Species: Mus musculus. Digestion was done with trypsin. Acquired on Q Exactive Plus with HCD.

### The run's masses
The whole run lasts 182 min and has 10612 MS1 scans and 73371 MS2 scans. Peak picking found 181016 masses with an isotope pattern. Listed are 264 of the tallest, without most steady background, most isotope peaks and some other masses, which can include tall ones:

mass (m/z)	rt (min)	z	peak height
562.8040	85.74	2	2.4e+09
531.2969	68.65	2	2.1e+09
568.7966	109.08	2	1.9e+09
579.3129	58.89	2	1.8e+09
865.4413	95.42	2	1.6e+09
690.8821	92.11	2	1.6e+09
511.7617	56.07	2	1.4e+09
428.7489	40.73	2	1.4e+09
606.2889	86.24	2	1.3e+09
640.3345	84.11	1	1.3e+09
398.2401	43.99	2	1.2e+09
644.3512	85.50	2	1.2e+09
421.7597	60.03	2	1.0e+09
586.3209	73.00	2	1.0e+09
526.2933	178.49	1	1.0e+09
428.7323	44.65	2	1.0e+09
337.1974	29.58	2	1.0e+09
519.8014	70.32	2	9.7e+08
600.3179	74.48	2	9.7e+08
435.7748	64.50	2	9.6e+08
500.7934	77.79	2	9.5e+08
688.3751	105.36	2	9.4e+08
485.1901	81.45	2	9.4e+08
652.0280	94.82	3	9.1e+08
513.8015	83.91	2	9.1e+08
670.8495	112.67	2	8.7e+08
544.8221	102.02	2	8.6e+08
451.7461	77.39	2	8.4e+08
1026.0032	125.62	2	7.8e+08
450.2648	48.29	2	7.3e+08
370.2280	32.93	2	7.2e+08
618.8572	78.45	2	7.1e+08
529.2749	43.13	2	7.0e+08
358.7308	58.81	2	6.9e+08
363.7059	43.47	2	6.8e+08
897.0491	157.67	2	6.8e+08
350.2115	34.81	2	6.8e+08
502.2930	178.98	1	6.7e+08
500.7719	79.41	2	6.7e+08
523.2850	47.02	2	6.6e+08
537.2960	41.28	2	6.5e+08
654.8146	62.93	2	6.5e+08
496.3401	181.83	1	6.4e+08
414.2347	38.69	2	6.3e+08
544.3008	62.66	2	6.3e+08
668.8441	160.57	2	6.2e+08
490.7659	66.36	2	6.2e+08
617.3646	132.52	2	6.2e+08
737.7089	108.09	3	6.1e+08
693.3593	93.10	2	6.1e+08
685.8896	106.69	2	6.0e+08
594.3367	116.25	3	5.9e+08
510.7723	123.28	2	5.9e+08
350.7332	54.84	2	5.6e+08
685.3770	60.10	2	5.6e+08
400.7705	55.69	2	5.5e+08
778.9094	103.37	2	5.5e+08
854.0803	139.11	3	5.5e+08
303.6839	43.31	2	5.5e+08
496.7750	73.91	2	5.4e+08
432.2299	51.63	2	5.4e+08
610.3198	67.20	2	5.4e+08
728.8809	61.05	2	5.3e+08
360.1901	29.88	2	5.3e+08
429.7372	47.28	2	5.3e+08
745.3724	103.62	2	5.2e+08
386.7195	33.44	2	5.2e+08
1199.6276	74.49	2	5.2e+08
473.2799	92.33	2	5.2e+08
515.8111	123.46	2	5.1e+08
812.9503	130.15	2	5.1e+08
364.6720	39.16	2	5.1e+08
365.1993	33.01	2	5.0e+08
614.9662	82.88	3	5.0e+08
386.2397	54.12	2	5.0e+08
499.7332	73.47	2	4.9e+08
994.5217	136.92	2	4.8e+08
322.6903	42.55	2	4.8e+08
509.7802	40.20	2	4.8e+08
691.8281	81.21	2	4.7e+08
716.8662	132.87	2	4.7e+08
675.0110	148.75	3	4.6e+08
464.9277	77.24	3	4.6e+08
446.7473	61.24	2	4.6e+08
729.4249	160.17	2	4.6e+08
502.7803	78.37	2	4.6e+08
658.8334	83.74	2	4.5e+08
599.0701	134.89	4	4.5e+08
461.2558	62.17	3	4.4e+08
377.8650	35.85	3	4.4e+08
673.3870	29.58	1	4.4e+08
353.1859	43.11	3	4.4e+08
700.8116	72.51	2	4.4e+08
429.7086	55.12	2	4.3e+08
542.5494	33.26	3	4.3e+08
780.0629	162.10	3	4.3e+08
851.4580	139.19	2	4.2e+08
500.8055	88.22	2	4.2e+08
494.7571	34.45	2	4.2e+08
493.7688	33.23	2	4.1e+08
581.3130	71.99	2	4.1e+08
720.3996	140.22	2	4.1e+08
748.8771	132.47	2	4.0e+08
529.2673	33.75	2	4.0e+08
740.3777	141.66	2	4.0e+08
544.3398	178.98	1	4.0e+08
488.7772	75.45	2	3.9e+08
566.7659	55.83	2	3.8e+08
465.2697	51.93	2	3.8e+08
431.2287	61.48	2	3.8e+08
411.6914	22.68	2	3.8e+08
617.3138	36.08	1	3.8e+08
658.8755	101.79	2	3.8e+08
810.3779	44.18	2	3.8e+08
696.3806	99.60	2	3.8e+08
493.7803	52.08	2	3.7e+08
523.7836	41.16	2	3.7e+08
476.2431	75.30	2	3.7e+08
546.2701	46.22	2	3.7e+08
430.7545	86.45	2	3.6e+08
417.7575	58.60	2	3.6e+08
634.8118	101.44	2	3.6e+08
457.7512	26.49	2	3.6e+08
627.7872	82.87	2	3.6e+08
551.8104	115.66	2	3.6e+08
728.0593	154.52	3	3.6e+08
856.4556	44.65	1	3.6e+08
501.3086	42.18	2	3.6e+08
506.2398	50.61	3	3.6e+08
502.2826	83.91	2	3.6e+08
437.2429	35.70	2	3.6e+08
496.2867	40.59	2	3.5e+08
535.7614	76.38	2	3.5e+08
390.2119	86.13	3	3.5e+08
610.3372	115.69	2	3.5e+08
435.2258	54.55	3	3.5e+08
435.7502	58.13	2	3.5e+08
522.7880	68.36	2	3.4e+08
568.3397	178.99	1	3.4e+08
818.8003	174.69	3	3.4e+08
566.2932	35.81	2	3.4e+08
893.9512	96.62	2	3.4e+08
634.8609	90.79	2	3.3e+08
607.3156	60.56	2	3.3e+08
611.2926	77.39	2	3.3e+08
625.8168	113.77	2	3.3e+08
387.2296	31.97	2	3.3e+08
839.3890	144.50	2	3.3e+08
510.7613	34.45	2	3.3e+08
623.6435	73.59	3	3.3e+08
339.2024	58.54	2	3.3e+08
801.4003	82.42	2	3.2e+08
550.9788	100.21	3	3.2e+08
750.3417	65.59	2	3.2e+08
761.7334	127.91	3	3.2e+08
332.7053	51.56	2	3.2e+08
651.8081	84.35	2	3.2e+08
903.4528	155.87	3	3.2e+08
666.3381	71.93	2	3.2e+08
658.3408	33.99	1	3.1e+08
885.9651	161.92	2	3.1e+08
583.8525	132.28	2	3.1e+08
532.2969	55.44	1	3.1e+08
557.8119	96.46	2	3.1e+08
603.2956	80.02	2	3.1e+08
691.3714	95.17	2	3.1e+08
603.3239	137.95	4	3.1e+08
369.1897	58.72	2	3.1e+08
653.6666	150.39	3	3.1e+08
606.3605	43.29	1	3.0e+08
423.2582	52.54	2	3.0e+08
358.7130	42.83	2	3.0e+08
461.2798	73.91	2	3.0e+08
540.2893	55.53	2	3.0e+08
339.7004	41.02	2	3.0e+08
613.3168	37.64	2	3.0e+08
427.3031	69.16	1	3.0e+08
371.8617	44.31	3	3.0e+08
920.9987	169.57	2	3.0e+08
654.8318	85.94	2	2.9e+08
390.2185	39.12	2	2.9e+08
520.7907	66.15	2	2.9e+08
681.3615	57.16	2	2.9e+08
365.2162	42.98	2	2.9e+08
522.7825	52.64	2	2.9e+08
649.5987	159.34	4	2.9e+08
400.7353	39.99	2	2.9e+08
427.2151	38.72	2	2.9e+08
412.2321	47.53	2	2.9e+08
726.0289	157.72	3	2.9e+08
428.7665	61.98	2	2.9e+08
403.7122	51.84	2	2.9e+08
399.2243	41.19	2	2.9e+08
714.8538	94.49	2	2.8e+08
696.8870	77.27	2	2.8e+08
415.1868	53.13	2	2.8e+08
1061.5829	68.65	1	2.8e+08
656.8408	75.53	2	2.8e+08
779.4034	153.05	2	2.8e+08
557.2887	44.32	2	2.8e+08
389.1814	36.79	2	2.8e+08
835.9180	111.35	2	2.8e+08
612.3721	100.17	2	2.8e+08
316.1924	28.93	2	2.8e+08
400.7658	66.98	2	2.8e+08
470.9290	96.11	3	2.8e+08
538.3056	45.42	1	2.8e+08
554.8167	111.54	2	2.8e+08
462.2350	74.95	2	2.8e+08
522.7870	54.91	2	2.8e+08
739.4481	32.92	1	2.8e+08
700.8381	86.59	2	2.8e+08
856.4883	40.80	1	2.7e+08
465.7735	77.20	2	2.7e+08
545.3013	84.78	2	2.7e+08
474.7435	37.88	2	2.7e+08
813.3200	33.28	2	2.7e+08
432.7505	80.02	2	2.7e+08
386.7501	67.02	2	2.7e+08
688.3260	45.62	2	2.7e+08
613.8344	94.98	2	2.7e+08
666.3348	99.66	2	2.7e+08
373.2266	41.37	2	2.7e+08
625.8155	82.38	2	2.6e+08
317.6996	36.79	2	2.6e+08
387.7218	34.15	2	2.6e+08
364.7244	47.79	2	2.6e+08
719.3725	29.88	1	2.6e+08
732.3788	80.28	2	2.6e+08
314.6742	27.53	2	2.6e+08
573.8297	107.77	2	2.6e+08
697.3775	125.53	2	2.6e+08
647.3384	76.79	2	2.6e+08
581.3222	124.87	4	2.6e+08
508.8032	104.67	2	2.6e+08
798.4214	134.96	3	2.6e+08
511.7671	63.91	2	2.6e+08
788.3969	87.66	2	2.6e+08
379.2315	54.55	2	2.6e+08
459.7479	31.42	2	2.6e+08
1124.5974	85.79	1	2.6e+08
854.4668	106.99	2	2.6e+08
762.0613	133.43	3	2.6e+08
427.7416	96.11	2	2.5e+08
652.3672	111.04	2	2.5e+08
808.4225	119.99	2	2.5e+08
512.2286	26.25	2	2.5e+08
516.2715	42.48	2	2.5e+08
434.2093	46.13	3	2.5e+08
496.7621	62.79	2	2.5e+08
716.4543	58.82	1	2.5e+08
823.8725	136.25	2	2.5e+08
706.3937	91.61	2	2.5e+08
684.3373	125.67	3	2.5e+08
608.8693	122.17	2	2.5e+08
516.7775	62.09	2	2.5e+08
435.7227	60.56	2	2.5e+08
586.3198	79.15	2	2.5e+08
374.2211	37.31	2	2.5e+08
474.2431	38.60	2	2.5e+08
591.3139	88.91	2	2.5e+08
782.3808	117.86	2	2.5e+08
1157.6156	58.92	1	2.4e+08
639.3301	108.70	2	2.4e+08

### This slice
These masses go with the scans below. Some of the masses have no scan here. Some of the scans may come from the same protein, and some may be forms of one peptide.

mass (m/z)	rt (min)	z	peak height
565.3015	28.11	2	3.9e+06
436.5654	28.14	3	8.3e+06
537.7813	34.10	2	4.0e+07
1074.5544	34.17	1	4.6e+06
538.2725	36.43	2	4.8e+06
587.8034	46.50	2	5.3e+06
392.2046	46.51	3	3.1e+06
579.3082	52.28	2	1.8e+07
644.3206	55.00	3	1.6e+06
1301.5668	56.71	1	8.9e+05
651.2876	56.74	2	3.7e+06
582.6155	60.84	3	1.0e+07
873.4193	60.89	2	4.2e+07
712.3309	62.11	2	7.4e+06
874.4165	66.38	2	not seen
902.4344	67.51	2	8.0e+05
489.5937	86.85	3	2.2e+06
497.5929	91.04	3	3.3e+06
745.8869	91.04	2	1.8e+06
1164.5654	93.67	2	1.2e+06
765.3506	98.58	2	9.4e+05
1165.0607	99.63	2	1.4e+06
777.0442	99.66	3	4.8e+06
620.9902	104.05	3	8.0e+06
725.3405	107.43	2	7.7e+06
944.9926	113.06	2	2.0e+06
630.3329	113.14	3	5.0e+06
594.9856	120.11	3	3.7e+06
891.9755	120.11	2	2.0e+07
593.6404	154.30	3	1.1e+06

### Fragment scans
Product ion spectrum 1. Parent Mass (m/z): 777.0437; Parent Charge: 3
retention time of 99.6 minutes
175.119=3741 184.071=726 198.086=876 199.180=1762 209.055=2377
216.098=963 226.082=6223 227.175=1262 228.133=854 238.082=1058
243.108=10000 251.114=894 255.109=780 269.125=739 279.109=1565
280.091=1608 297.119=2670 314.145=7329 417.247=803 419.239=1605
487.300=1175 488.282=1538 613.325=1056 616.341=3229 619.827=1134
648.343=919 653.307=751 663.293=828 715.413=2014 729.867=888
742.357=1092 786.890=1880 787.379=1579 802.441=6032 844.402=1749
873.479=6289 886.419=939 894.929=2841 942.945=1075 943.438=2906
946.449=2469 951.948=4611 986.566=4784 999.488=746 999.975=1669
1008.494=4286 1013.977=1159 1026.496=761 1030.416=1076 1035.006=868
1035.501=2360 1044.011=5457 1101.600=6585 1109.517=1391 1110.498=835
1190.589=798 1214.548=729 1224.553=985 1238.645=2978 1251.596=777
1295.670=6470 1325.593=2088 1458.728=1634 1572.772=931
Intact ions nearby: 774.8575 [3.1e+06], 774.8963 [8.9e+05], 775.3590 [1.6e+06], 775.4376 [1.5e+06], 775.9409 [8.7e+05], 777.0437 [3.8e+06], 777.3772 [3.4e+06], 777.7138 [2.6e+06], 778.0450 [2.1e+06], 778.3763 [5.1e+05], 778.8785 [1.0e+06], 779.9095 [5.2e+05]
Ions assigned:
- 175.119: y1
- 198.086: internal NT-H2O
- 216.098: internal NT
- 226.082: b2-NH3
- 228.133: internal LN
- 243.108: b2
- 297.119: b3-NH3
- 314.145: b3
- 417.247: y3
- 488.282: y4
- 616.341: y5
- 619.827: y11++
- 648.343: y12++
- 715.413: y6
- 729.867: y13++
- 786.890: y14++
- 802.441: y7
- 844.402: y15++
- 873.479: y8
- 886.419: y16-NH3++
- 894.929: y16++
- 942.945: y17-H2O++
- 943.438: y17-NH3++
- 951.948: y17++
- 986.566: y9
- 999.488: y18-H2O++
- 999.975: y18-NH3++
- 1008.494: y18++
- 1035.006: y19-H2O++
- 1035.501: y19-NH3++
- 1044.011: y19++
- 1101.600: y10
- 1238.645: y11
- 1295.670: y12
- 1458.728: y13
- 1572.772: y14
Putative peptide: NQALNTDNYGHDLASVQALQ[+0.9840]R 0.95

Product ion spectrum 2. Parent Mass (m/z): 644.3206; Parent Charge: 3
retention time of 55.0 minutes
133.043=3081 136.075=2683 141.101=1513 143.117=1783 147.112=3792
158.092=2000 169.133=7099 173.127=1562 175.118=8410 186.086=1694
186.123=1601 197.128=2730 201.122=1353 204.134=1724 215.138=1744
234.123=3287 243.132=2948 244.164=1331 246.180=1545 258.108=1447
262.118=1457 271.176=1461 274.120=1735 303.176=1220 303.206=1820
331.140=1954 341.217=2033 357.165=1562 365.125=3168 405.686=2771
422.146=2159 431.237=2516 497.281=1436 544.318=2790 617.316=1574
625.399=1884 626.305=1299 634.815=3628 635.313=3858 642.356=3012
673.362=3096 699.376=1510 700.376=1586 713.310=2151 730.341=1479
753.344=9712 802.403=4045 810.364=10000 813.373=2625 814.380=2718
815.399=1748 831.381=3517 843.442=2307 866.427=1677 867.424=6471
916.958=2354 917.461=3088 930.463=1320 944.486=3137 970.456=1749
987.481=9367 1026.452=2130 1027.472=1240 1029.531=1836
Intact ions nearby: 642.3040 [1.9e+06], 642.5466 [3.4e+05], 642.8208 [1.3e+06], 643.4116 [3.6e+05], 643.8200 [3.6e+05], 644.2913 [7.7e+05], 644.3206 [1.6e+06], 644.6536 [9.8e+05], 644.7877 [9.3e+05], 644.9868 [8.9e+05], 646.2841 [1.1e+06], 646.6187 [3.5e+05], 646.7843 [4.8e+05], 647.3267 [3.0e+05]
Ions assigned:
- 141.101: b2-H2O++
- 158.092: y1-NH3
- 175.118: y1
- 186.123: b1
- 303.176: y2
- 431.237: y3
- 544.318: y4
- 673.362: y5
- 713.310: b6-NH3
- 730.341: b6
- 802.403: y6
- 813.373: b7-H2O
- 814.380: b7-H2O isotope
- 831.381: b7
- 930.463: y7
- 970.456: y8-NH3
- 987.481: y8
Putative peptide: [+57.0215]-KLSDDNTIGQEEIQQR 0.70 / K[+57.0215]LSDDNTIGQEEIQQR 0.20
Positional isomers that this scan does not fully resolve.

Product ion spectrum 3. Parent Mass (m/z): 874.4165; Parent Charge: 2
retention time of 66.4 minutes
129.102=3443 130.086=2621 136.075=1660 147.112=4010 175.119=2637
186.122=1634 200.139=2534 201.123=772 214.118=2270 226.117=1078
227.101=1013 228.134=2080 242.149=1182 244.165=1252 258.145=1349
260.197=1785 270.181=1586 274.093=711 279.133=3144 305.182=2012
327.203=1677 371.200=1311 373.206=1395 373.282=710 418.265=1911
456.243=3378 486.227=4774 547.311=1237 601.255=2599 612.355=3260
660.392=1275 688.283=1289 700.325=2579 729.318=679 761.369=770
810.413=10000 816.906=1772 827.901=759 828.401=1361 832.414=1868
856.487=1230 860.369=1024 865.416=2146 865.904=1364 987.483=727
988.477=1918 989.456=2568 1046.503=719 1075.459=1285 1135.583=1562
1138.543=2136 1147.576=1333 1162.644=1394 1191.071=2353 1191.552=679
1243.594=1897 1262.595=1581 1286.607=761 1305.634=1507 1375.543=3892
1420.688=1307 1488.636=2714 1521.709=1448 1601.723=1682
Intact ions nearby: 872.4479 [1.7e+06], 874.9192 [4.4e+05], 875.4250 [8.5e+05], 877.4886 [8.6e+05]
Ions assigned:
- 129.102: y1-H2O
- 130.086: y1-NH3
- 147.112: y1
- 260.197: y2
- 371.200: b3
- 373.282: y3
- 486.227: b4
- 601.255: b5
- 688.283: b12++
- 700.325: b6
- 816.906: y14++
- 860.369: b7
- 865.416: prec-H2O++
- 865.904: prec-NH3++
- 1075.459: b9
- 1147.576: y10
- 1262.595: y11
- 1375.543: b12
- 1488.636: b13
- 1601.723: b14
Putative peptide: DRVN[+0.9840]DVC[+57.0215]TNGQDLIK 0.99

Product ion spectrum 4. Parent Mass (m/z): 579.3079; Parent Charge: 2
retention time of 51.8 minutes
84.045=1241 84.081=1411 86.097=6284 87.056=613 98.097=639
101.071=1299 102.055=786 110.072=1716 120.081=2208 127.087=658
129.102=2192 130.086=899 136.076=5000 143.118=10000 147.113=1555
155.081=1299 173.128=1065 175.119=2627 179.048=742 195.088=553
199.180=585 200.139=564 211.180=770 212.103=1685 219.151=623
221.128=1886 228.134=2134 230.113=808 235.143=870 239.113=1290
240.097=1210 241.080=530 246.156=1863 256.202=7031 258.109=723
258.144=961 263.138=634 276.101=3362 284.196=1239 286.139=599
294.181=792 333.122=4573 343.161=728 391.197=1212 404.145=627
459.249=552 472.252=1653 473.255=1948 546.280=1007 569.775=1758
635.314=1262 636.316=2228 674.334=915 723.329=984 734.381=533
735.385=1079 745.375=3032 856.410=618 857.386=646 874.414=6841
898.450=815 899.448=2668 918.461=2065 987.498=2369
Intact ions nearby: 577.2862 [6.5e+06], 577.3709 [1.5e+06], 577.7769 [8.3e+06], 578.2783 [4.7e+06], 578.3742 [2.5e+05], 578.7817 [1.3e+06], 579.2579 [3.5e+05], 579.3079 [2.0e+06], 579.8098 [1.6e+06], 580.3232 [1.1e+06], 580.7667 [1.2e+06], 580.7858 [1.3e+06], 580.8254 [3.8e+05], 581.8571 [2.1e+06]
Ions assigned:
- 84.045: imm(E-H2O)
- 86.097: imm(L/I)
- 101.071: imm(Q)
- 102.055: imm(E)
- 110.072: imm(H)
- 120.081: imm(F)
- 143.118: a1
- 175.119: y1
- 256.202: a2
- 284.196: b2
- 459.249: y3
- 546.280: y4
- 674.334: y5
- 745.375: y6
- 856.410: y7-H2O
- 857.386: y7-NH3
- 874.414: y7
- 987.498: y8
Putative peptide: [+57.0215]-LLEAQSHFR 0.70

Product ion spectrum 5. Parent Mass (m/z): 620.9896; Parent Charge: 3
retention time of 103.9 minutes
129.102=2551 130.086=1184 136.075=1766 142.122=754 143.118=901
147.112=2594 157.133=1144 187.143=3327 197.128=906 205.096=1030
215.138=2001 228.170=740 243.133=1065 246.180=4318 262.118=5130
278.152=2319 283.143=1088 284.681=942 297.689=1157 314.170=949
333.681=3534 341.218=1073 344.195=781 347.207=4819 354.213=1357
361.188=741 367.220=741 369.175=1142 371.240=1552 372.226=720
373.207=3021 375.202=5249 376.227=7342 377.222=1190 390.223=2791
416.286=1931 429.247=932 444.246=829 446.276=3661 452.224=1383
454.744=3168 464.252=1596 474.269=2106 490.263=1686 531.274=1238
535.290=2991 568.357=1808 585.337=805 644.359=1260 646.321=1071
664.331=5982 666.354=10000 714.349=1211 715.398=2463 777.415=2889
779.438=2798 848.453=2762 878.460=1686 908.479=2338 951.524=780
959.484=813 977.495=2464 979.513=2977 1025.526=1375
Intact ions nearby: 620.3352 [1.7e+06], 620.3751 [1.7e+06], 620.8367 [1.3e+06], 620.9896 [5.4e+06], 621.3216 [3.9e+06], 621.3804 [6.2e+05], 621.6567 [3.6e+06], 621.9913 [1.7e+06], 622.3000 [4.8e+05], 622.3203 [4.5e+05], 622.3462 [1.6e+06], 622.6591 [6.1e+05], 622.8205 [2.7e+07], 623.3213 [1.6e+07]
Ions assigned:
- 129.102: y1-H2O
- 130.086: y1-NH3
- 136.075: imm(Y)
- 147.112: y1
- 314.170: y6-NH3++
- 373.207: y3
- 444.246: y4
- 531.274: y5
- 644.359: y6
- 715.398: y7
- 878.460: y8
- 1025.526: y9
Putative peptide: TNM[+15.9949]EKLTFYALSAPEK at M+2 0.80 / TN[+0.9840]M[+15.9949]EKLTFYALSAPEK at M+1 0.05
Deamidation and a 13C precursor both add about 1 Da.

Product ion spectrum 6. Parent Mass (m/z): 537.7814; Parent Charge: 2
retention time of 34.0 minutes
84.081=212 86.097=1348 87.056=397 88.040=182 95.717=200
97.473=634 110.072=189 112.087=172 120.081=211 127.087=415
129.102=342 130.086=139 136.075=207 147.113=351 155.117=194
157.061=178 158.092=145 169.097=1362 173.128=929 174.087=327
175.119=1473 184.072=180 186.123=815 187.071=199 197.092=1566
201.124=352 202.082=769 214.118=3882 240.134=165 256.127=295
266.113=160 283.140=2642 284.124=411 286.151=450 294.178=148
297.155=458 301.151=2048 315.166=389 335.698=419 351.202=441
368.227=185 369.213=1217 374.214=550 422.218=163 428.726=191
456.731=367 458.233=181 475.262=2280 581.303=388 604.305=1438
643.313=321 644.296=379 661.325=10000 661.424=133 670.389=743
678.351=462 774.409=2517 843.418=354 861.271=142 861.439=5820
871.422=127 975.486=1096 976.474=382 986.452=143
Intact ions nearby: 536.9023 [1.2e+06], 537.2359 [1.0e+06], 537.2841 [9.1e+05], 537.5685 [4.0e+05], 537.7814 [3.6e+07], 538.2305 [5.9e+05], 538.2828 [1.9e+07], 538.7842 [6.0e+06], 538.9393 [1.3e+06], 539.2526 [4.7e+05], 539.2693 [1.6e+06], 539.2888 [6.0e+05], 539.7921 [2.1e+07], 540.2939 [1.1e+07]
Ions assigned:
- 86.097: imm(L/I)
- 87.056: imm(N)
- 112.087: imm(R-NH3)
- 158.092: y1-NH3
- 173.128: internal SL-CO
- 174.087: internal NS-CO
- 175.119: y1
- 184.072: internal NS-H2O
- 186.123: a2
- 187.071: internal GE
- 197.092: b2-NH3
- 201.124: internal SL
- 202.082: internal NS
- 214.118: b2
- 283.140: b3-H2O
- 284.124: b3-NH3
- 286.151: y2-NH3
- 297.155: internal NSL-H2O
- 301.151: b3
- 315.166: internal NSL
- 374.214: y3
- 422.218: y8-H2O++
- 458.233: y4-NH3
- 475.262: y4
- 604.305: y5
- 643.313: y6-H2O
- 644.296: y6-NH3
- 661.325: y6
- 774.409: y7
- 861.439: y8
- 975.486: y9
Putative peptide: VNSLGETAQR 0.99

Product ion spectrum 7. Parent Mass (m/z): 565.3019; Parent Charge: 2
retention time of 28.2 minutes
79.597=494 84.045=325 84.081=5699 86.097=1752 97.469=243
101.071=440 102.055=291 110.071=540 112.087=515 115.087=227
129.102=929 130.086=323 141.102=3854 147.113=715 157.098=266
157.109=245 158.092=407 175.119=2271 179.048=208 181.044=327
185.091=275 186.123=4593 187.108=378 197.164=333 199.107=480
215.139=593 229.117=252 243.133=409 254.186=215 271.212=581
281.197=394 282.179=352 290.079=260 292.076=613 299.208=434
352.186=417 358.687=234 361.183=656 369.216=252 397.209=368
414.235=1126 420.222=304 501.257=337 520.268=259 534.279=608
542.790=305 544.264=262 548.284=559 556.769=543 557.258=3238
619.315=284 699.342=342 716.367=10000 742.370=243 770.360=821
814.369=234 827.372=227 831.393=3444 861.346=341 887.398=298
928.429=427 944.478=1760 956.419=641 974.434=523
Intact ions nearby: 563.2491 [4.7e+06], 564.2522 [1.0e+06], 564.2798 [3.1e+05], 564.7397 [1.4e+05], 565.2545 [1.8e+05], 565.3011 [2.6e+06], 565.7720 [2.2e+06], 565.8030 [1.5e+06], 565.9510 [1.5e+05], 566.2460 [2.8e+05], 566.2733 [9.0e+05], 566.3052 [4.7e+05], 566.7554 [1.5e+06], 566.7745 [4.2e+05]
Ions assigned:
- 84.045: imm(Q-NH3)
- 86.097: imm(L/I)
- 101.071: imm(Q)
- 112.087: imm(R-NH3)
- 157.109: y1-H2O
- 158.092: y1-NH3
- 175.119: y1
- 229.117: internal LD
- 271.212: a2
- 281.197: b2-H2O
- 282.179: b2-NH3
- 299.208: b2
- 358.687: y7++
- 397.209: b3-NH3
- 414.235: b3
- 420.222: y4
- 619.315: y6
- 699.342: y7-NH3
- 716.367: y7
- 814.369: y8-NH3
- 831.393: y8
- 944.478: y9
Putative peptide: K[+57.0215]LDPAQSASR 0.50 / [+57.0215]-KLDPAQSASR 0.40
Positional isomers that this scan does not fully resolve.

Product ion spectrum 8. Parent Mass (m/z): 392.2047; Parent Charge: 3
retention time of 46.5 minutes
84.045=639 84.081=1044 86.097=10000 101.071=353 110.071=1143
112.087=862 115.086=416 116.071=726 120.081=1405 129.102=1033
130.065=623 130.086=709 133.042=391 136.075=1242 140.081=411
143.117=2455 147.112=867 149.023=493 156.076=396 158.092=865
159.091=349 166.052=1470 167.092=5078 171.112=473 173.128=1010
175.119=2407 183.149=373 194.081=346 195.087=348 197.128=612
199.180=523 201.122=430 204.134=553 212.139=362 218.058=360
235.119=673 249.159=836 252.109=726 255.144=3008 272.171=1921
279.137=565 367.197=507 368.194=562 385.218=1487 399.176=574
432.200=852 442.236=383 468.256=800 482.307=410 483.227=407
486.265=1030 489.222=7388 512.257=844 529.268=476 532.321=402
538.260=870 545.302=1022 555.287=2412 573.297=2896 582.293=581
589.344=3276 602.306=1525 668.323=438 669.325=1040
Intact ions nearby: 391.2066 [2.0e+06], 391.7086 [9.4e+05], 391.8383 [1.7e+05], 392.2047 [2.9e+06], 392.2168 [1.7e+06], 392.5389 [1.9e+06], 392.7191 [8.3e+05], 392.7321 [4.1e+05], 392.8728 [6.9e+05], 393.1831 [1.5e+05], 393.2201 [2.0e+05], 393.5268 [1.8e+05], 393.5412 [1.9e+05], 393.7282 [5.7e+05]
Ions assigned:
- 86.097: imm(L/I)
- 112.087: imm(R-NH3)
- 133.042: imm(C(cam))
- 143.117: internal LG-CO
- 158.092: y1-NH3
- 171.112: internal LG
- 173.128: internal SL-CO
- 175.119: y1
- 201.122: internal SL
- 218.058: internal GC[+57.0215]
- 255.144: y2-NH3
- 272.171: y2
- 368.194: b3-NH3
- 385.218: b3
- 432.200: y3
- 468.256: b4-H2O
- 486.265: b4
- 489.222: y4
- 545.302: a5
- 555.287: b5-H2O
- 573.297: b5
- 602.306: y5
Putative peptide: RLDTSLGC[+57.0215]PR 0.99

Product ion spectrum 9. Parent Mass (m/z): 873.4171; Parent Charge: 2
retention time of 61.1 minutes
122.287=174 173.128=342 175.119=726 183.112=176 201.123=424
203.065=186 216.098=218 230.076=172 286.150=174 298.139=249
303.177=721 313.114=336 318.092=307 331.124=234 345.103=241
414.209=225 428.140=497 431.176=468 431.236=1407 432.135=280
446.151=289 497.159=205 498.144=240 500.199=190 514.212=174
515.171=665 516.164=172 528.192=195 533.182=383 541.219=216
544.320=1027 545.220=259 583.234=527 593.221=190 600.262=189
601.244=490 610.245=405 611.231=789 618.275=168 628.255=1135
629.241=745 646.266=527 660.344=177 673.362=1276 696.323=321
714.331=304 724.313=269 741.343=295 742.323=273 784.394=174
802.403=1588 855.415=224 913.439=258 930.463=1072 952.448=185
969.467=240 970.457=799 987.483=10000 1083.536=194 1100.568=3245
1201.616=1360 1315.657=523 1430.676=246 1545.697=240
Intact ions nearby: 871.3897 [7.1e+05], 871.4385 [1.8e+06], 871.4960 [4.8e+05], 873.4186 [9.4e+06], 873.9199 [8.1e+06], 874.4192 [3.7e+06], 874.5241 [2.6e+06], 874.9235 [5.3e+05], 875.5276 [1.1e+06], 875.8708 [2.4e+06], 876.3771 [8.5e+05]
Ions assigned:
- 173.128: a2
- 175.119: y1
- 183.112: b2-H2O
- 201.123: b2
- 203.065: internal SD
- 216.098: internal NT
- 230.076: internal DN
- 286.150: y2-NH3
- 298.139: b3-H2O
- 303.177: y2
- 313.114: internal DNT-H2O
- 318.092: internal SDD
- 331.124: internal DNT
- 345.103: internal DDN
- 414.209: y3-NH3
- 431.176: b4
- 431.236: y3
- 432.135: internal SDDN
- 446.151: internal DDNT
- 528.192: b5-NH3
- 544.320: y4
- 545.220: b5
- 618.275: a6
- 628.255: b6-H2O
- 629.241: b6-NH3
- 646.266: b6
- 673.362: y5
- 741.343: b7-H2O
- 742.323: b7-NH3
- 784.394: y6-H2O
- 802.403: y6
- 913.439: y7-NH3
- 930.463: y7
- 969.467: y8-H2O
- 970.457: y8-NH3
- 987.483: y8
- 1083.536: y9-NH3
- 1100.568: y9
- 1201.616: y10
- 1315.657: y11
- 1430.676: y12
- 1545.697: y13
Putative peptide: LSDDNTIGQEEIQQR 0.99

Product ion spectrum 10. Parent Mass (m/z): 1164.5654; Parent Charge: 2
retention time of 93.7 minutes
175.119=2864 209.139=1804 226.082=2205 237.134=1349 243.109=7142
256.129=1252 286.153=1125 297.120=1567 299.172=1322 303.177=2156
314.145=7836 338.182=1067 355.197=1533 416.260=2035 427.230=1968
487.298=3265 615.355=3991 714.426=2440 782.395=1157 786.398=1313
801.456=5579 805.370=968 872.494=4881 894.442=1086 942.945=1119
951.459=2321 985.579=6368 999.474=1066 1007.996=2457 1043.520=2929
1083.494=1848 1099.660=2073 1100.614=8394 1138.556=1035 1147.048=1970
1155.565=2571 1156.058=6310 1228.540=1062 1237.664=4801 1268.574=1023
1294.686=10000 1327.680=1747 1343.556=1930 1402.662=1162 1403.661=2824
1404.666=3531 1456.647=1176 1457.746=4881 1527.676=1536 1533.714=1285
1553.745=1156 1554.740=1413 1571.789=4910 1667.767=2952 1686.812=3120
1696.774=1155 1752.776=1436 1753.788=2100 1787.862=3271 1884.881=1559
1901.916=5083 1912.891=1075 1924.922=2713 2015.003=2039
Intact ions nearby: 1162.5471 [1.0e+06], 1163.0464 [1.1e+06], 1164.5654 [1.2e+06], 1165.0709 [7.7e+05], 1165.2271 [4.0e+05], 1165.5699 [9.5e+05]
Compared with scan 1, this peptide measures about 0.99 Da lighter. The peaks in common include that scan's b2, b3 and y1. Shifted by that mass: that scan's y3 to 416.260, y4 to 487.298, y5 to 615.355, y6 to 714.426, y7 to 801.456.
Ions assigned:
- 175.119: y1
- 226.082: b2-NH3
- 243.109: b2
- 286.153: a3
- 297.120: b3-NH3
- 299.172: internal ALN
- 303.177: y2
- 314.145: b3
- 416.260: y3
- 427.230: b4
- 487.298: y4
- 615.355: y5
- 714.426: y6
- 786.398: y14++
- 801.456: y7
- 872.494: y8
- 894.442: y16++
- 942.945: y17-NH3++
- 951.459: y17++
- 985.579: y9
- 999.474: y18-NH3++
- 1007.996: y18++
- 1043.520: y19++
- 1100.614: y10
- 1155.565: prec-H2O++
- 1156.058: prec-NH3++
- 1228.540: b11
- 1237.664: y11
- 1294.686: y12
- 1343.556: b12
- 1456.647: b13
- 1457.746: y13
- 1527.676: b14
- 1571.789: y14
- 1686.812: y15
- 1696.774: b16-NH3
- 1787.862: y16
- 1884.881: y17-NH3
- 1901.916: y17
- 1912.891: b18
- 2015.003: y18
Putative peptide: NQALNTDNYGHDLASVQALQR 0.99

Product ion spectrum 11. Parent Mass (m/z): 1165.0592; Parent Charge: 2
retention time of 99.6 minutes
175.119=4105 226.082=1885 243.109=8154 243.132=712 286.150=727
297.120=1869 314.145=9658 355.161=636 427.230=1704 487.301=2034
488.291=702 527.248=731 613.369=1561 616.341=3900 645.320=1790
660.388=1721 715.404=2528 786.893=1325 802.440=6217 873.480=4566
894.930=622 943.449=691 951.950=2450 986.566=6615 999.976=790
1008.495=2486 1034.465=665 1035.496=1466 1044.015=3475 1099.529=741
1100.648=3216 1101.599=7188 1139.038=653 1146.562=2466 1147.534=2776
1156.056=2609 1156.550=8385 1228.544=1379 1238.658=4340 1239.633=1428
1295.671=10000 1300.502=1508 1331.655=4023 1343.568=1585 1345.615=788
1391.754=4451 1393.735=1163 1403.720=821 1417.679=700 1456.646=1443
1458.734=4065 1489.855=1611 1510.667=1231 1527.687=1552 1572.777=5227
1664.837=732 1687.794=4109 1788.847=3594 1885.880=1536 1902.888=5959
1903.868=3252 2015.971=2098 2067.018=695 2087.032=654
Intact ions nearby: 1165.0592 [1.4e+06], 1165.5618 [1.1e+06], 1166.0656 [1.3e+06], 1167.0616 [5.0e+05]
Same neutral mass as scan 1, at another charge and at about the same time. A modification may sit on another residue here, which would move the fragments between the two sites. Recurring here: scan 1's y12, y13, y14, y14++, y16++, y17++, y18++ and y19++.
Ions assigned:
- 175.119: y1
- 226.082: b2-NH3
- 243.109: b2
- 286.150: a3
- 297.120: b3-NH3
- 314.145: b3
- 427.230: b4
- 487.301: y4
- 616.341: y5
- 715.404: y6
- 786.893: y14++
- 802.440: y7
- 873.480: y8
- 894.930: y16++
- 943.449: y17-NH3++
- 951.950: y17++
- 986.566: y9
- 999.976: y18-NH3++
- 1008.495: y18++
- 1034.465: b9
- 1035.496: y19-NH3++
- 1044.015: y19++
- 1099.529: y20-NH3++
- 1101.599: y10
- 1156.056: prec-H2O++
- 1156.550: prec-NH3++
- 1228.544: b11
- 1238.658: y11
- 1295.671: y12
- 1343.568: b12
- 1456.646: b13
- 1458.734: y13
- 1510.667: b14-NH3
- 1527.687: b14
- 1572.777: y14
- 1687.794: y15
- 1788.847: y16
- 1885.880: y17-NH3
- 1902.888: y17
- 2015.971: y18
- 2087.032: y19
Putative peptide: NQALNTDNYGHDLASVQ[+0.9840]ALQR 0.90 / NQALNTDNYGHDLASVQALQ[+0.9840]R 0.05
Positional isomers that this scan does not fully resolve.

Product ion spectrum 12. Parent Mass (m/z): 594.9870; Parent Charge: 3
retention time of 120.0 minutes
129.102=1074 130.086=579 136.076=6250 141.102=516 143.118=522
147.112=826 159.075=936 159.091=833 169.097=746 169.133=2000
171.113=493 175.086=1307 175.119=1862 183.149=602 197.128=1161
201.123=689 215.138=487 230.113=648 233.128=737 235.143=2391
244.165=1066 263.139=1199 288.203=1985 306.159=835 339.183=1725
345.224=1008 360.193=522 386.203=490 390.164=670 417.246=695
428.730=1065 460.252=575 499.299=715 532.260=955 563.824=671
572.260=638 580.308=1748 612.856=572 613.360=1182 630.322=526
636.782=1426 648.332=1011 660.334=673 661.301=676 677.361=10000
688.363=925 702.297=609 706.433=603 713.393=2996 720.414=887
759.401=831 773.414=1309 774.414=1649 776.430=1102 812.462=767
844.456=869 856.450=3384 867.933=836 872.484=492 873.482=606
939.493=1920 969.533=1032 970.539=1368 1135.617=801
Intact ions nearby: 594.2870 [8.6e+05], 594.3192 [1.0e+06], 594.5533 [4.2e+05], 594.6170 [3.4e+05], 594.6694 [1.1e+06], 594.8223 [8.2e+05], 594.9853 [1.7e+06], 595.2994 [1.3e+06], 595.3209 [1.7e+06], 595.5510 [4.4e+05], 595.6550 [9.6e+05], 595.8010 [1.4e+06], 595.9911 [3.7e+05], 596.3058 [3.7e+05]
Ions assigned:
- 136.076: imm(Y)
- 169.133: internal PV-CO
- 175.119: y1
- 197.128: internal PV
- 230.113: internal QT
- 235.143: a2
- 263.139: b2
- 288.203: y2
- 339.183: y5++
- 360.193: internal PVY
- 386.203: internal VGQT
- 390.164: internal PYE
- 417.246: y3
- 580.308: y4
- 630.322: b6-H2O
- 648.332: b6
- 660.334: y5-NH3
- 677.361: y5
- 759.401: y6-NH3
- 776.430: y6
- 844.456: b8
- 939.493: y7
- 1135.617: y9
Putative peptide: YVVGQTPVYVPYEIR 0.99
Probably mixed in: RTGAIVDVPVGEELLGR (3+), giving y3 345.224, b5 499.299, b7 713.393, y7 773.414, b8 812.462, y8 872.484, y9 969.533

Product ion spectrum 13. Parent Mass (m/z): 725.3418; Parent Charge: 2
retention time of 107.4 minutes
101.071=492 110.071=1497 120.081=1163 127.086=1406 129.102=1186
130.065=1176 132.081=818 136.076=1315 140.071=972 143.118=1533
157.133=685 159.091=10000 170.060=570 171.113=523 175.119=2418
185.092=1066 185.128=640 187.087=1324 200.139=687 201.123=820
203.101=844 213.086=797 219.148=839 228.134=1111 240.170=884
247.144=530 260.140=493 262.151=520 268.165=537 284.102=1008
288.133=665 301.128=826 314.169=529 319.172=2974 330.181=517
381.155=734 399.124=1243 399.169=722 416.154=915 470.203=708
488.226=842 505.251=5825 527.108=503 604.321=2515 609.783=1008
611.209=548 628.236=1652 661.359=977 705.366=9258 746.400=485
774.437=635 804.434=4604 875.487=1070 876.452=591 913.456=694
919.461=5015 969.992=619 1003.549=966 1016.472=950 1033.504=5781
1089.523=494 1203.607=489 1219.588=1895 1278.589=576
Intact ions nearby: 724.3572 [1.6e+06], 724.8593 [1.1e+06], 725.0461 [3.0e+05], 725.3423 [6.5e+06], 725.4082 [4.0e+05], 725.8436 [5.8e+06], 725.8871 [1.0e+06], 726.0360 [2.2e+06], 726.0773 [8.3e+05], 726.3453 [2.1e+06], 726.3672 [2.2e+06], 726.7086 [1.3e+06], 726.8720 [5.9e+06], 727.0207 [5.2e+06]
Ions assigned:
- 159.091: imm(W)
- 175.119: y1
- 201.123: internal VT
- 203.101: a2
- 213.086: b2-H2O
- 260.140: internal TW-CO
- 262.151: y2
- 288.133: internal TW
- 301.128: internal WN
- 319.172: y3
- 399.169: b3-H2O
- 416.154: internal WNN[+0.9840]
- 488.226: y4-NH3
- 505.251: y4
- 604.321: y5
- 628.236: b5-H2O
- 705.366: y6
- 804.434: y7
- 919.461: y8
- 1016.472: y9-NH3
- 1033.504: y9
- 1219.588: y10
Putative peptide: ETWNN[+0.9840]VTVWGSR 0.99

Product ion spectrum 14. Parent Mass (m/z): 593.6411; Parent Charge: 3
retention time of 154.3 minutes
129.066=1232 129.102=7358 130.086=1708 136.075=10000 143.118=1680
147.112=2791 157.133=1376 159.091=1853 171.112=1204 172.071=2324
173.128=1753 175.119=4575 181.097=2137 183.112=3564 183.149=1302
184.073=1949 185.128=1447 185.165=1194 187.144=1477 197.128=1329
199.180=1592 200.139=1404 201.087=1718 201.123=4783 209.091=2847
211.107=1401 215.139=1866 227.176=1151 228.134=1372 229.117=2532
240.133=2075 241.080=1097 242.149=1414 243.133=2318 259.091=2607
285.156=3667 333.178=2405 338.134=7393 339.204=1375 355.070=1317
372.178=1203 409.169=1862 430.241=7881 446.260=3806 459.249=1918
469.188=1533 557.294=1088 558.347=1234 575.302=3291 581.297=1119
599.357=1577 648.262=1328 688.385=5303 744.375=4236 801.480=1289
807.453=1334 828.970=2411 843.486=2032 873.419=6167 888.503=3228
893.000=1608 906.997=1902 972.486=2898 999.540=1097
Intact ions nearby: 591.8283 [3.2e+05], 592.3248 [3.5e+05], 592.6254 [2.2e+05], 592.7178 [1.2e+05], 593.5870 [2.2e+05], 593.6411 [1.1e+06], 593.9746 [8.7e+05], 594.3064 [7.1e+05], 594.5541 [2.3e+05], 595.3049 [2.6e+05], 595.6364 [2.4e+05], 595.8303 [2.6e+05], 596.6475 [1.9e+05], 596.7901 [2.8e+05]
Ions assigned:
- 129.102: y1-H2O
- 130.086: y1-NH3
- 136.075: imm(Y)
- 147.112: y1
- 200.139: a2
- 211.107: b2-NH3
- 228.134: b2
- 333.178: y3
- 372.178: internal EEL
- 446.260: y4
- 469.188: b4-NH3
- 557.294: y5-H2O
- 575.302: y5
- 581.297: b5-H2O
- 688.385: y6
- 888.503: y8
- 999.540: y9-H2O
Putative peptide: QVEELYQ[+0.9840]SLLELGEK 0.65 / QVEELYQSLLELGEK at M+1 0.15 / Q[+0.9840]VEELYQSLLELGEK 0.15

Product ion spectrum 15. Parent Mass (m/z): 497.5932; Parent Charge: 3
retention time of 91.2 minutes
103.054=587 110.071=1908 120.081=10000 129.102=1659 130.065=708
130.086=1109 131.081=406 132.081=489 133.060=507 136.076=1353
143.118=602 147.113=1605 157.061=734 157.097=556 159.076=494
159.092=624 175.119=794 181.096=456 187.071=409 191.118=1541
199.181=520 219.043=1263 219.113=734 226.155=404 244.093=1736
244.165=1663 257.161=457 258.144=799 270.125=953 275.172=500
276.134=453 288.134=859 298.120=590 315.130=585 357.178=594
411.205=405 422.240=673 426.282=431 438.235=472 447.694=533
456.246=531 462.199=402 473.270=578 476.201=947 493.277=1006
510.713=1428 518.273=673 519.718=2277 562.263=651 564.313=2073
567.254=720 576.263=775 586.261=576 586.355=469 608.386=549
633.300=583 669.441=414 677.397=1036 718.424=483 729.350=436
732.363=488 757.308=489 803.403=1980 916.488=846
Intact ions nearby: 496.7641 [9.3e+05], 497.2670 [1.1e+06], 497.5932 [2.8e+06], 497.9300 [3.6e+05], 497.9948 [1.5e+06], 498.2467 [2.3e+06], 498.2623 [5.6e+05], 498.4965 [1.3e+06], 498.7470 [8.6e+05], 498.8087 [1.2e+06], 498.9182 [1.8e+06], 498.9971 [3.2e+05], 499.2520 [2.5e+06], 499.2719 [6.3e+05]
Ions assigned:
- 110.071: imm(H)
- 120.081: imm(F)
- 129.102: y1-H2O
- 130.086: y1-NH3
- 136.076: imm(Y)
- 147.113: y1
- 191.118: a2
- 219.113: b2
- 315.130: internal ADQ
- 357.178: internal DQL
- 462.199: b4
- 518.273: y4
- 633.300: y5
- 732.363: y6
- 803.403: y7
- 916.488: y8
Putative peptide: FADQLIAVDHYAK 0.99

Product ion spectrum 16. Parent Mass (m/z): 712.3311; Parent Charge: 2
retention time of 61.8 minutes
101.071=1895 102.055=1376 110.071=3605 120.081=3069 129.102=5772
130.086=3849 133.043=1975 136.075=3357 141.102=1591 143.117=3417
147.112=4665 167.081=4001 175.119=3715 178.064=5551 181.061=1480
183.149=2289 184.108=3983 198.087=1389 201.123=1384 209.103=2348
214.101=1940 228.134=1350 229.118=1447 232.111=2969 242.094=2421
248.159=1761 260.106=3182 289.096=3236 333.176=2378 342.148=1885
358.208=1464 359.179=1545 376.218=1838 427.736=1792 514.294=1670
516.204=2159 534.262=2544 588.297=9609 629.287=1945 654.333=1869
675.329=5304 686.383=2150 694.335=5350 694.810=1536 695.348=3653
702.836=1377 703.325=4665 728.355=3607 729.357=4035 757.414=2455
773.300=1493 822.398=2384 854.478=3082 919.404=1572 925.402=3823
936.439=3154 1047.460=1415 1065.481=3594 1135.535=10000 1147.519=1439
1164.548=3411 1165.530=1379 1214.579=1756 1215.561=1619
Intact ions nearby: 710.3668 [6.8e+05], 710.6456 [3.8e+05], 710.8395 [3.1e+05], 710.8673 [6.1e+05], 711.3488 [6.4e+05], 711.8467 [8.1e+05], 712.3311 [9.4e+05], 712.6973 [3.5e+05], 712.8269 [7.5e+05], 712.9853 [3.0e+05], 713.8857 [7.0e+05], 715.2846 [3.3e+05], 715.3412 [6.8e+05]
Ions assigned:
- 101.071: a1
- 102.055: imm(E)
- 120.081: imm(F)
- 129.102: y1-H2O
- 130.086: y1-NH3
- 147.112: y1
- 232.111: a2
- 242.094: b2-H2O
- 248.159: y2
- 260.106: b2
- 342.148: b3-NH3
- 358.208: y3-H2O
- 376.218: y3
- 588.297: y5
- 675.329: y6
- 703.325: prec-H2O++
- 822.398: y7
- 936.439: y8
- 1065.481: y9
- 1147.519: y10-NH3
- 1164.548: y10
Putative peptide: QMVENFSPN[+0.9840]QTK 0.98

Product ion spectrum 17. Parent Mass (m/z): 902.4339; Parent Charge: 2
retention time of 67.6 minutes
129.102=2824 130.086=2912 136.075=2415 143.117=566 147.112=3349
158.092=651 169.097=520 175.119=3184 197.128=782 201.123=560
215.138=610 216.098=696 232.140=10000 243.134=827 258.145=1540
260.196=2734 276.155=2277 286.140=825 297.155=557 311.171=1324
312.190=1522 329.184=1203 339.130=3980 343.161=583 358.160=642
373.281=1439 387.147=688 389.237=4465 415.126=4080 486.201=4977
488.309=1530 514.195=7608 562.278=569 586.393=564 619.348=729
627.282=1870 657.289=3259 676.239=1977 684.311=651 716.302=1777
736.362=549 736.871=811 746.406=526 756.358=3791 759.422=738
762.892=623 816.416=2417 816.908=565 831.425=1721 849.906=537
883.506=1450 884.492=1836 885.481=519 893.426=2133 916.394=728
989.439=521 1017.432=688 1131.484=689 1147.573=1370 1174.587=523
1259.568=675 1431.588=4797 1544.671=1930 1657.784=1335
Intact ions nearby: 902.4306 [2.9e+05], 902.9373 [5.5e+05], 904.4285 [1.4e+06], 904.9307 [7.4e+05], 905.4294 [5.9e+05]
Ions assigned:
- 129.102: y1-H2O
- 130.086: y1-NH3
- 147.112: y1
- 260.196: y2
- 373.281: y3
- 488.309: y4
- 657.289: b5
- 716.302: b12++
- 756.358: b6
- 816.416: y14++
- 893.426: prec-H2O++
- 916.394: b7
- 989.439: a8
- 1017.432: b8
- 1131.484: b9
- 1147.573: y10
- 1431.588: b12
- 1544.671: b13
- 1657.784: b14
Putative peptide: [+57.0215]-DRVNDVC[+57.0215]TNGQDLIK 0.40 / D[+57.0215]RVNDVC[+57.0215]TNGQDLIK 0.30 / DRVND[+57.0215]VC[+57.0215]TNGQDLIK 0.05
Positional isomers that this scan does not fully resolve.

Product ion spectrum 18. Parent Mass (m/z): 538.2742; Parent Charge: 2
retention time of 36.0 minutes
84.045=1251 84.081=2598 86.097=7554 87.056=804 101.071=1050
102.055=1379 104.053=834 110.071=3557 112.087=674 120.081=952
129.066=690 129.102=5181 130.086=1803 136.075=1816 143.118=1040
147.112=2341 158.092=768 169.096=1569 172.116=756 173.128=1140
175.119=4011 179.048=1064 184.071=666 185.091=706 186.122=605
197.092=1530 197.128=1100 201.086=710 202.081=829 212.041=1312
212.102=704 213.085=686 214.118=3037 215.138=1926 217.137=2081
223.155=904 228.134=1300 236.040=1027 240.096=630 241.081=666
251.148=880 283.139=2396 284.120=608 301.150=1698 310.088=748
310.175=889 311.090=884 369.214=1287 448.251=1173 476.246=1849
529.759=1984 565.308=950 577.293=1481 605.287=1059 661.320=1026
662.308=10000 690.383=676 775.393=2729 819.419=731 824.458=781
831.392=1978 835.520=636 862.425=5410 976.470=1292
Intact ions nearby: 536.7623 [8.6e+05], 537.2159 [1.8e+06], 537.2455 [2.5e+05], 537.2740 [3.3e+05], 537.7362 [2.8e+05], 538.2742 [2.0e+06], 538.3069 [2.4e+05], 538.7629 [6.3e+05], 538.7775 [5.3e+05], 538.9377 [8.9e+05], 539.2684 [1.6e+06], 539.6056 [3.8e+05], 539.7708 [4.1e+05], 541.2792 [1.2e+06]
Against scan 6, the neutral mass is about 0.99 Da heavier. Recurring here: that scan's b2, b3 and y1. Moved by the same mass: scan 6's y4 to 476.246, y5 to 605.287, y6 to 662.308, y7 to 775.393, y8 to 862.425.
Ions assigned:
- 84.045: imm(E-H2O)
- 86.097: imm(L/I)
- 87.056: imm(N)
- 102.055: imm(E)
- 112.087: imm(R-NH3)
- 158.092: y1-NH3
- 175.119: y1
- 184.071: internal NS-H2O
- 186.122: a2
- 197.092: b2-NH3
- 201.086: internal AQ[+0.9840]
- 202.081: internal NS
- 214.118: b2
- 283.139: b3-H2O
- 284.120: b3-NH3
- 301.150: b3
- 476.246: y4
- 529.759: prec-NH3++
- 605.287: y5
- 662.308: y6
- 775.393: y7
- 862.425: y8
- 976.470: y9
Putative peptide: VNSLGETAQ[+0.9840]R 0.98

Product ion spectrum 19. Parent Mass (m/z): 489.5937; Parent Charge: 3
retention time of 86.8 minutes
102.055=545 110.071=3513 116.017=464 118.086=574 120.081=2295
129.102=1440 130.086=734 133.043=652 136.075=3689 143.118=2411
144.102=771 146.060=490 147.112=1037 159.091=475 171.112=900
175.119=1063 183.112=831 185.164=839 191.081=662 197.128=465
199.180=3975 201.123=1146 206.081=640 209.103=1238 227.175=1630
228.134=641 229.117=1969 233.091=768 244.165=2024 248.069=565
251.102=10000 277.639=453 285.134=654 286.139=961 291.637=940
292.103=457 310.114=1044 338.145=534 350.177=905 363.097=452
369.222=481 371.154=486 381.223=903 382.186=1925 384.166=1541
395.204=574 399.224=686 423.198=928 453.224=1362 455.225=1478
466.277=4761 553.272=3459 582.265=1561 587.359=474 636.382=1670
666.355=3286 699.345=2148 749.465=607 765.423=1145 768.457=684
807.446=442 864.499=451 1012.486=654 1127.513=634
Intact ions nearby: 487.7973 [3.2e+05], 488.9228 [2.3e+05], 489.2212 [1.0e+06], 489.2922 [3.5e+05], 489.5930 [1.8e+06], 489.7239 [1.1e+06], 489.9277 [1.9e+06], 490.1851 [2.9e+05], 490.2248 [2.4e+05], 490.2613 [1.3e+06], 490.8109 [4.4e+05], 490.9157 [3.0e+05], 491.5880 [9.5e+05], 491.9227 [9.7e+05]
Ions assigned:
- 110.071: imm(H)
- 129.102: y1-H2O
- 130.086: y1-NH3
- 133.043: imm(C(cam))
- 147.112: y1
- 199.180: a2
- 227.175: b2
- 244.165: y2
- 286.139: internal IGD
- 310.114: internal GDH
- 363.097: internal DSC[+57.0215]
- 381.223: y3
- 423.198: internal IGDH
- 553.272: y5
- 666.355: y6
- 765.423: y7
- 1012.486: y9
- 1127.513: y10
Putative peptide: LLLDSC[+57.0215]VIGDHPK 0.99

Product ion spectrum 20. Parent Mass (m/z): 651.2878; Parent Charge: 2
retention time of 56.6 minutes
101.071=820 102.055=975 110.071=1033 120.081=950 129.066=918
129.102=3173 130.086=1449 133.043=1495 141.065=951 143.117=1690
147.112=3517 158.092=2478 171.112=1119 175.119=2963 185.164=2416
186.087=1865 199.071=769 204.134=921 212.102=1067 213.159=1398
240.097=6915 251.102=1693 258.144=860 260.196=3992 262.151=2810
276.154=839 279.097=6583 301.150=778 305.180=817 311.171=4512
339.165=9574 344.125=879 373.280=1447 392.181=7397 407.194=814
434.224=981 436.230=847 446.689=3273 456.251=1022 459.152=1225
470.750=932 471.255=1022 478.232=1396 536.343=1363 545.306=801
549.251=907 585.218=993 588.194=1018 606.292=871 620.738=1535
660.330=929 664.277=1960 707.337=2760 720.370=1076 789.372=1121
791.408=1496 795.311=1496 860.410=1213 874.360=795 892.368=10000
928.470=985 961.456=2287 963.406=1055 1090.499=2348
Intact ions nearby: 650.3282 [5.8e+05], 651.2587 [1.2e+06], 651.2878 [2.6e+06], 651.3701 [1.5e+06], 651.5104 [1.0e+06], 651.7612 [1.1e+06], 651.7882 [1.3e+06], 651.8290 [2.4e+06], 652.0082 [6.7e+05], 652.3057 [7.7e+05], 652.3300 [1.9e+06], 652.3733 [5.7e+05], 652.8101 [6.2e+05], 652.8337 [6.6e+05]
Ions assigned:
- 101.071: imm(Q)
- 102.055: imm(E)
- 129.102: y1-H2O
- 130.086: y1-NH3
- 147.112: y1
- 204.134: y2
- 212.102: a2
- 240.097: b2
- 305.180: y3
- 311.171: a3
- 339.165: b3
- 344.125: internal PMD
- 434.224: y4
- 446.689: y8++
- 459.152: internal PMDD
- 549.251: y5
- 588.194: internal PMDDE
- 664.277: y6
- 795.311: y7
- 874.360: y8-H2O
- 892.368: y8
- 963.406: y9
Putative peptide: [-17.0265]-QQVAPMDDETGK 0.99

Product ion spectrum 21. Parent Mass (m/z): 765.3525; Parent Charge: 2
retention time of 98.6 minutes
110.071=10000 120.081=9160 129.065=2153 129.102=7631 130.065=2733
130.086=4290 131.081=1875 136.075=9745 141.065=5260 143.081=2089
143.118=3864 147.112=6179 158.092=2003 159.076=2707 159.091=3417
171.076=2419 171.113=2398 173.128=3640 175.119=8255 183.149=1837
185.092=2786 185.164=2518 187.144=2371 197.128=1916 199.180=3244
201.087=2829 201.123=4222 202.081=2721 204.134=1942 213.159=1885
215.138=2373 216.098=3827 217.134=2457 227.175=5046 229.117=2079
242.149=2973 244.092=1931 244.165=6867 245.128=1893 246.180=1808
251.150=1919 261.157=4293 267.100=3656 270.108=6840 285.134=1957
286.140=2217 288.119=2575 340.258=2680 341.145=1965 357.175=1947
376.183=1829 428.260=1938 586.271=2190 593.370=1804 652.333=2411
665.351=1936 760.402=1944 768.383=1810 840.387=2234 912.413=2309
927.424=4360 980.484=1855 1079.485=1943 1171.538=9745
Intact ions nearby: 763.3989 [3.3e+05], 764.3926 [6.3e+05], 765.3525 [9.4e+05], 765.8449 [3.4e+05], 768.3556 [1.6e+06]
Ions assigned:
- 120.081: imm(F)
- 129.102: y1-H2O
- 130.086: y1-NH3
- 131.081: a2
- 136.075: imm(Y)
- 141.065: b2-H2O
- 147.112: y1
- 159.076: b2
- 261.157: y2
- 270.108: b3-H2O
- 288.119: b3
- 341.145: b4-H2O
- 376.183: y3
- 586.271: y10++
- 652.333: y5
- 840.387: y7
- 927.424: y8
- 1171.538: y10
Putative peptide: GTEAPFSGMYLN[+0.9840]NK 0.90 / GTEAPFSGMYLNN[+0.9840]K 0.10
Positional isomers that this scan does not fully resolve.

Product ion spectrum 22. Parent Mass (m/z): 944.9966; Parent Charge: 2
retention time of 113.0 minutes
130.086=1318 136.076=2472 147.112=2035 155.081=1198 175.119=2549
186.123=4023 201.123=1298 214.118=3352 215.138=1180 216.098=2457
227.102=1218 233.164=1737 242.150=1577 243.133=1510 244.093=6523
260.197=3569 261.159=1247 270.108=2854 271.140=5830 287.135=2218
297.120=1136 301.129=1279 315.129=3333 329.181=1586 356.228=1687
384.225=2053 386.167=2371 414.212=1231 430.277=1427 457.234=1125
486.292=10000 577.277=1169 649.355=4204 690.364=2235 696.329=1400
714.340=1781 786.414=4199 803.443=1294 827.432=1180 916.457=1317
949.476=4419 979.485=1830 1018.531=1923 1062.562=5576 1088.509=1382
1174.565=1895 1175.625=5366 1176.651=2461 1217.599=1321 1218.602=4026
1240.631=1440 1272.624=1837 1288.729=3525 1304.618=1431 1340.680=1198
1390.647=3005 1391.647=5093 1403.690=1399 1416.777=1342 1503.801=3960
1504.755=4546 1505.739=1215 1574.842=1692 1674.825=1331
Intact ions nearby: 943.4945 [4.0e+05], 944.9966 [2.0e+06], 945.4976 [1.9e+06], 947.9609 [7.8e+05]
Ions assigned:
- 130.086: y1-NH3
- 136.076: imm(Y)
- 147.112: y1
- 214.118: internal AAA
- 215.138: internal EL-CO
- 216.098: a3
- 227.102: internal PE
- 242.150: internal QL
- 243.133: internal EL
- 244.093: b3
- 260.197: y2
- 287.135: a4
- 297.120: b4-H2O
- 301.129: internal YH
- 315.129: b4
- 329.181: internal SQL
- 386.167: b5
- 414.212: internal LYH
- 486.292: y4
- 577.277: internal LYHY
- 649.355: y5
- 696.329: b8-H2O
- 714.340: b8
- 786.414: y6
- 827.432: b9
- 949.476: y7
- 1062.562: y8
- 1240.631: b12
- 1288.729: y10
- 1403.690: b13
- 1416.777: y11
Putative peptide: GDAAASQLILYHYPELK 0.99

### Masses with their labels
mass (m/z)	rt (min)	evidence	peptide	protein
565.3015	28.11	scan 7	K[+57.0215]LDPAQSASR (site uncertain)	Sptan1
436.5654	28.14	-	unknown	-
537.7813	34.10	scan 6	VNSLGETAQR	Sptan1
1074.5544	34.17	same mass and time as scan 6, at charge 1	VNSLGETAQR	Sptan1
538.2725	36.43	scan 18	VNSLGETAQ[+0.9840]R	Sptan1
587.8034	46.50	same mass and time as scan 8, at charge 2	RLDTSLGC[+57.0215]PR	Msrb2
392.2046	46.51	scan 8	RLDTSLGC[+57.0215]PR	Msrb2
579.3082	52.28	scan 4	[+57.0215]-LLEAQSHFR (uncertain)	Sptan1, if the peptide is right
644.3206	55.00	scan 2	[+57.0215]-KLSDDNTIGQEEIQQR (site uncertain)	Sptan1
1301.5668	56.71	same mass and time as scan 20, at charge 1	[-17.0265]-QQVAPMDDETGK	Sptan1
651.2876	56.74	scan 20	[-17.0265]-QQVAPMDDETGK	Sptan1
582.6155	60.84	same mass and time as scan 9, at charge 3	LSDDNTIGQEEIQQR	Sptan1
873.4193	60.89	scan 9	LSDDNTIGQEEIQQR	Sptan1
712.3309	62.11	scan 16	QMVENFSPN[+0.9840]QTK	Nfasc
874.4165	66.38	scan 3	DRVN[+0.9840]DVC[+57.0215]TNGQDLIK	Sptan1
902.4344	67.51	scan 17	[+57.0215]-DRVNDVC[+57.0215]TNGQDLIK (only a guess)	Sptan1, if the peptide is right
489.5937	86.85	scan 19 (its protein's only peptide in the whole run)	LLLDSC[+57.0215]VIGDHPK	Slc6a5 (rests on one peptide)
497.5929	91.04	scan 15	FADQLIAVDHYAK	Sptan1
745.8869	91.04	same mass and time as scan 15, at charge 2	FADQLIAVDHYAK	Sptan1
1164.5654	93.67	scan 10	NQALNTDNYGHDLASVQALQR	Sptan1
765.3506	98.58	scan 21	GTEAPFSGMYLN[+0.9840]NK (site uncertain)	Msrb2
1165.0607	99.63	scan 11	NQALNTDNYGHDLASVQ[+0.9840]ALQR (site uncertain)	Sptan1
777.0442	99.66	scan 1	NQALNTDNYGHDLASVQALQ[+0.9840]R	Sptan1
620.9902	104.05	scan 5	TNM[+15.9949]EKLTFYALSAPEK at M+2 (uncertain)	Efr3b
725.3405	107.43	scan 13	ETWNN[+0.9840]VTVWGSR	Nfasc
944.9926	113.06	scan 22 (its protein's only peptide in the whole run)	GDAAASQLILYHYPELK	Atpaf1 (rests on one peptide)
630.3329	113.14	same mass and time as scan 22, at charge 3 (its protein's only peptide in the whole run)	GDAAASQLILYHYPELK	Atpaf1 (rests on one peptide)
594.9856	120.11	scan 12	YVVGQTPVYVPYEIR	Nfasc
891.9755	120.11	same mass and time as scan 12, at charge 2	YVVGQTPVYVPYEIR	Nfasc
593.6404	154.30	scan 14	QVEELYQ[+0.9840]SLLELGEK (modification uncertain)	Sptan1

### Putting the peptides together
- Scans 1, 2, 3, 6, 7, 9, 10, 11, 14, 15, 18 and 20: 9 peptides of Spectrin alpha chain, non-erythrocytic 1 (Sptan1, P16546). These scans cover residues 958-969, 1023-1032, 1068-1082, 1253-1273, 1289-1298, 1507-1519, 1829-1844 and 1924-1938 of its 2472 residues. Scans 4 and 17 may belong here too.
- Scans 8 and 21: 2 peptides of Methionine-R-sulfoxide reductase B2, mitochondrial (Msrb2, Q78J03). These scans cover residues 63-76 and 125-134 of its 175 residues.
- Scans 12, 13 and 16: 3 peptides of Neurofascin (Nfasc, Q810U3). These scans cover residues 774-800 and 873-884 of its 1240 residues.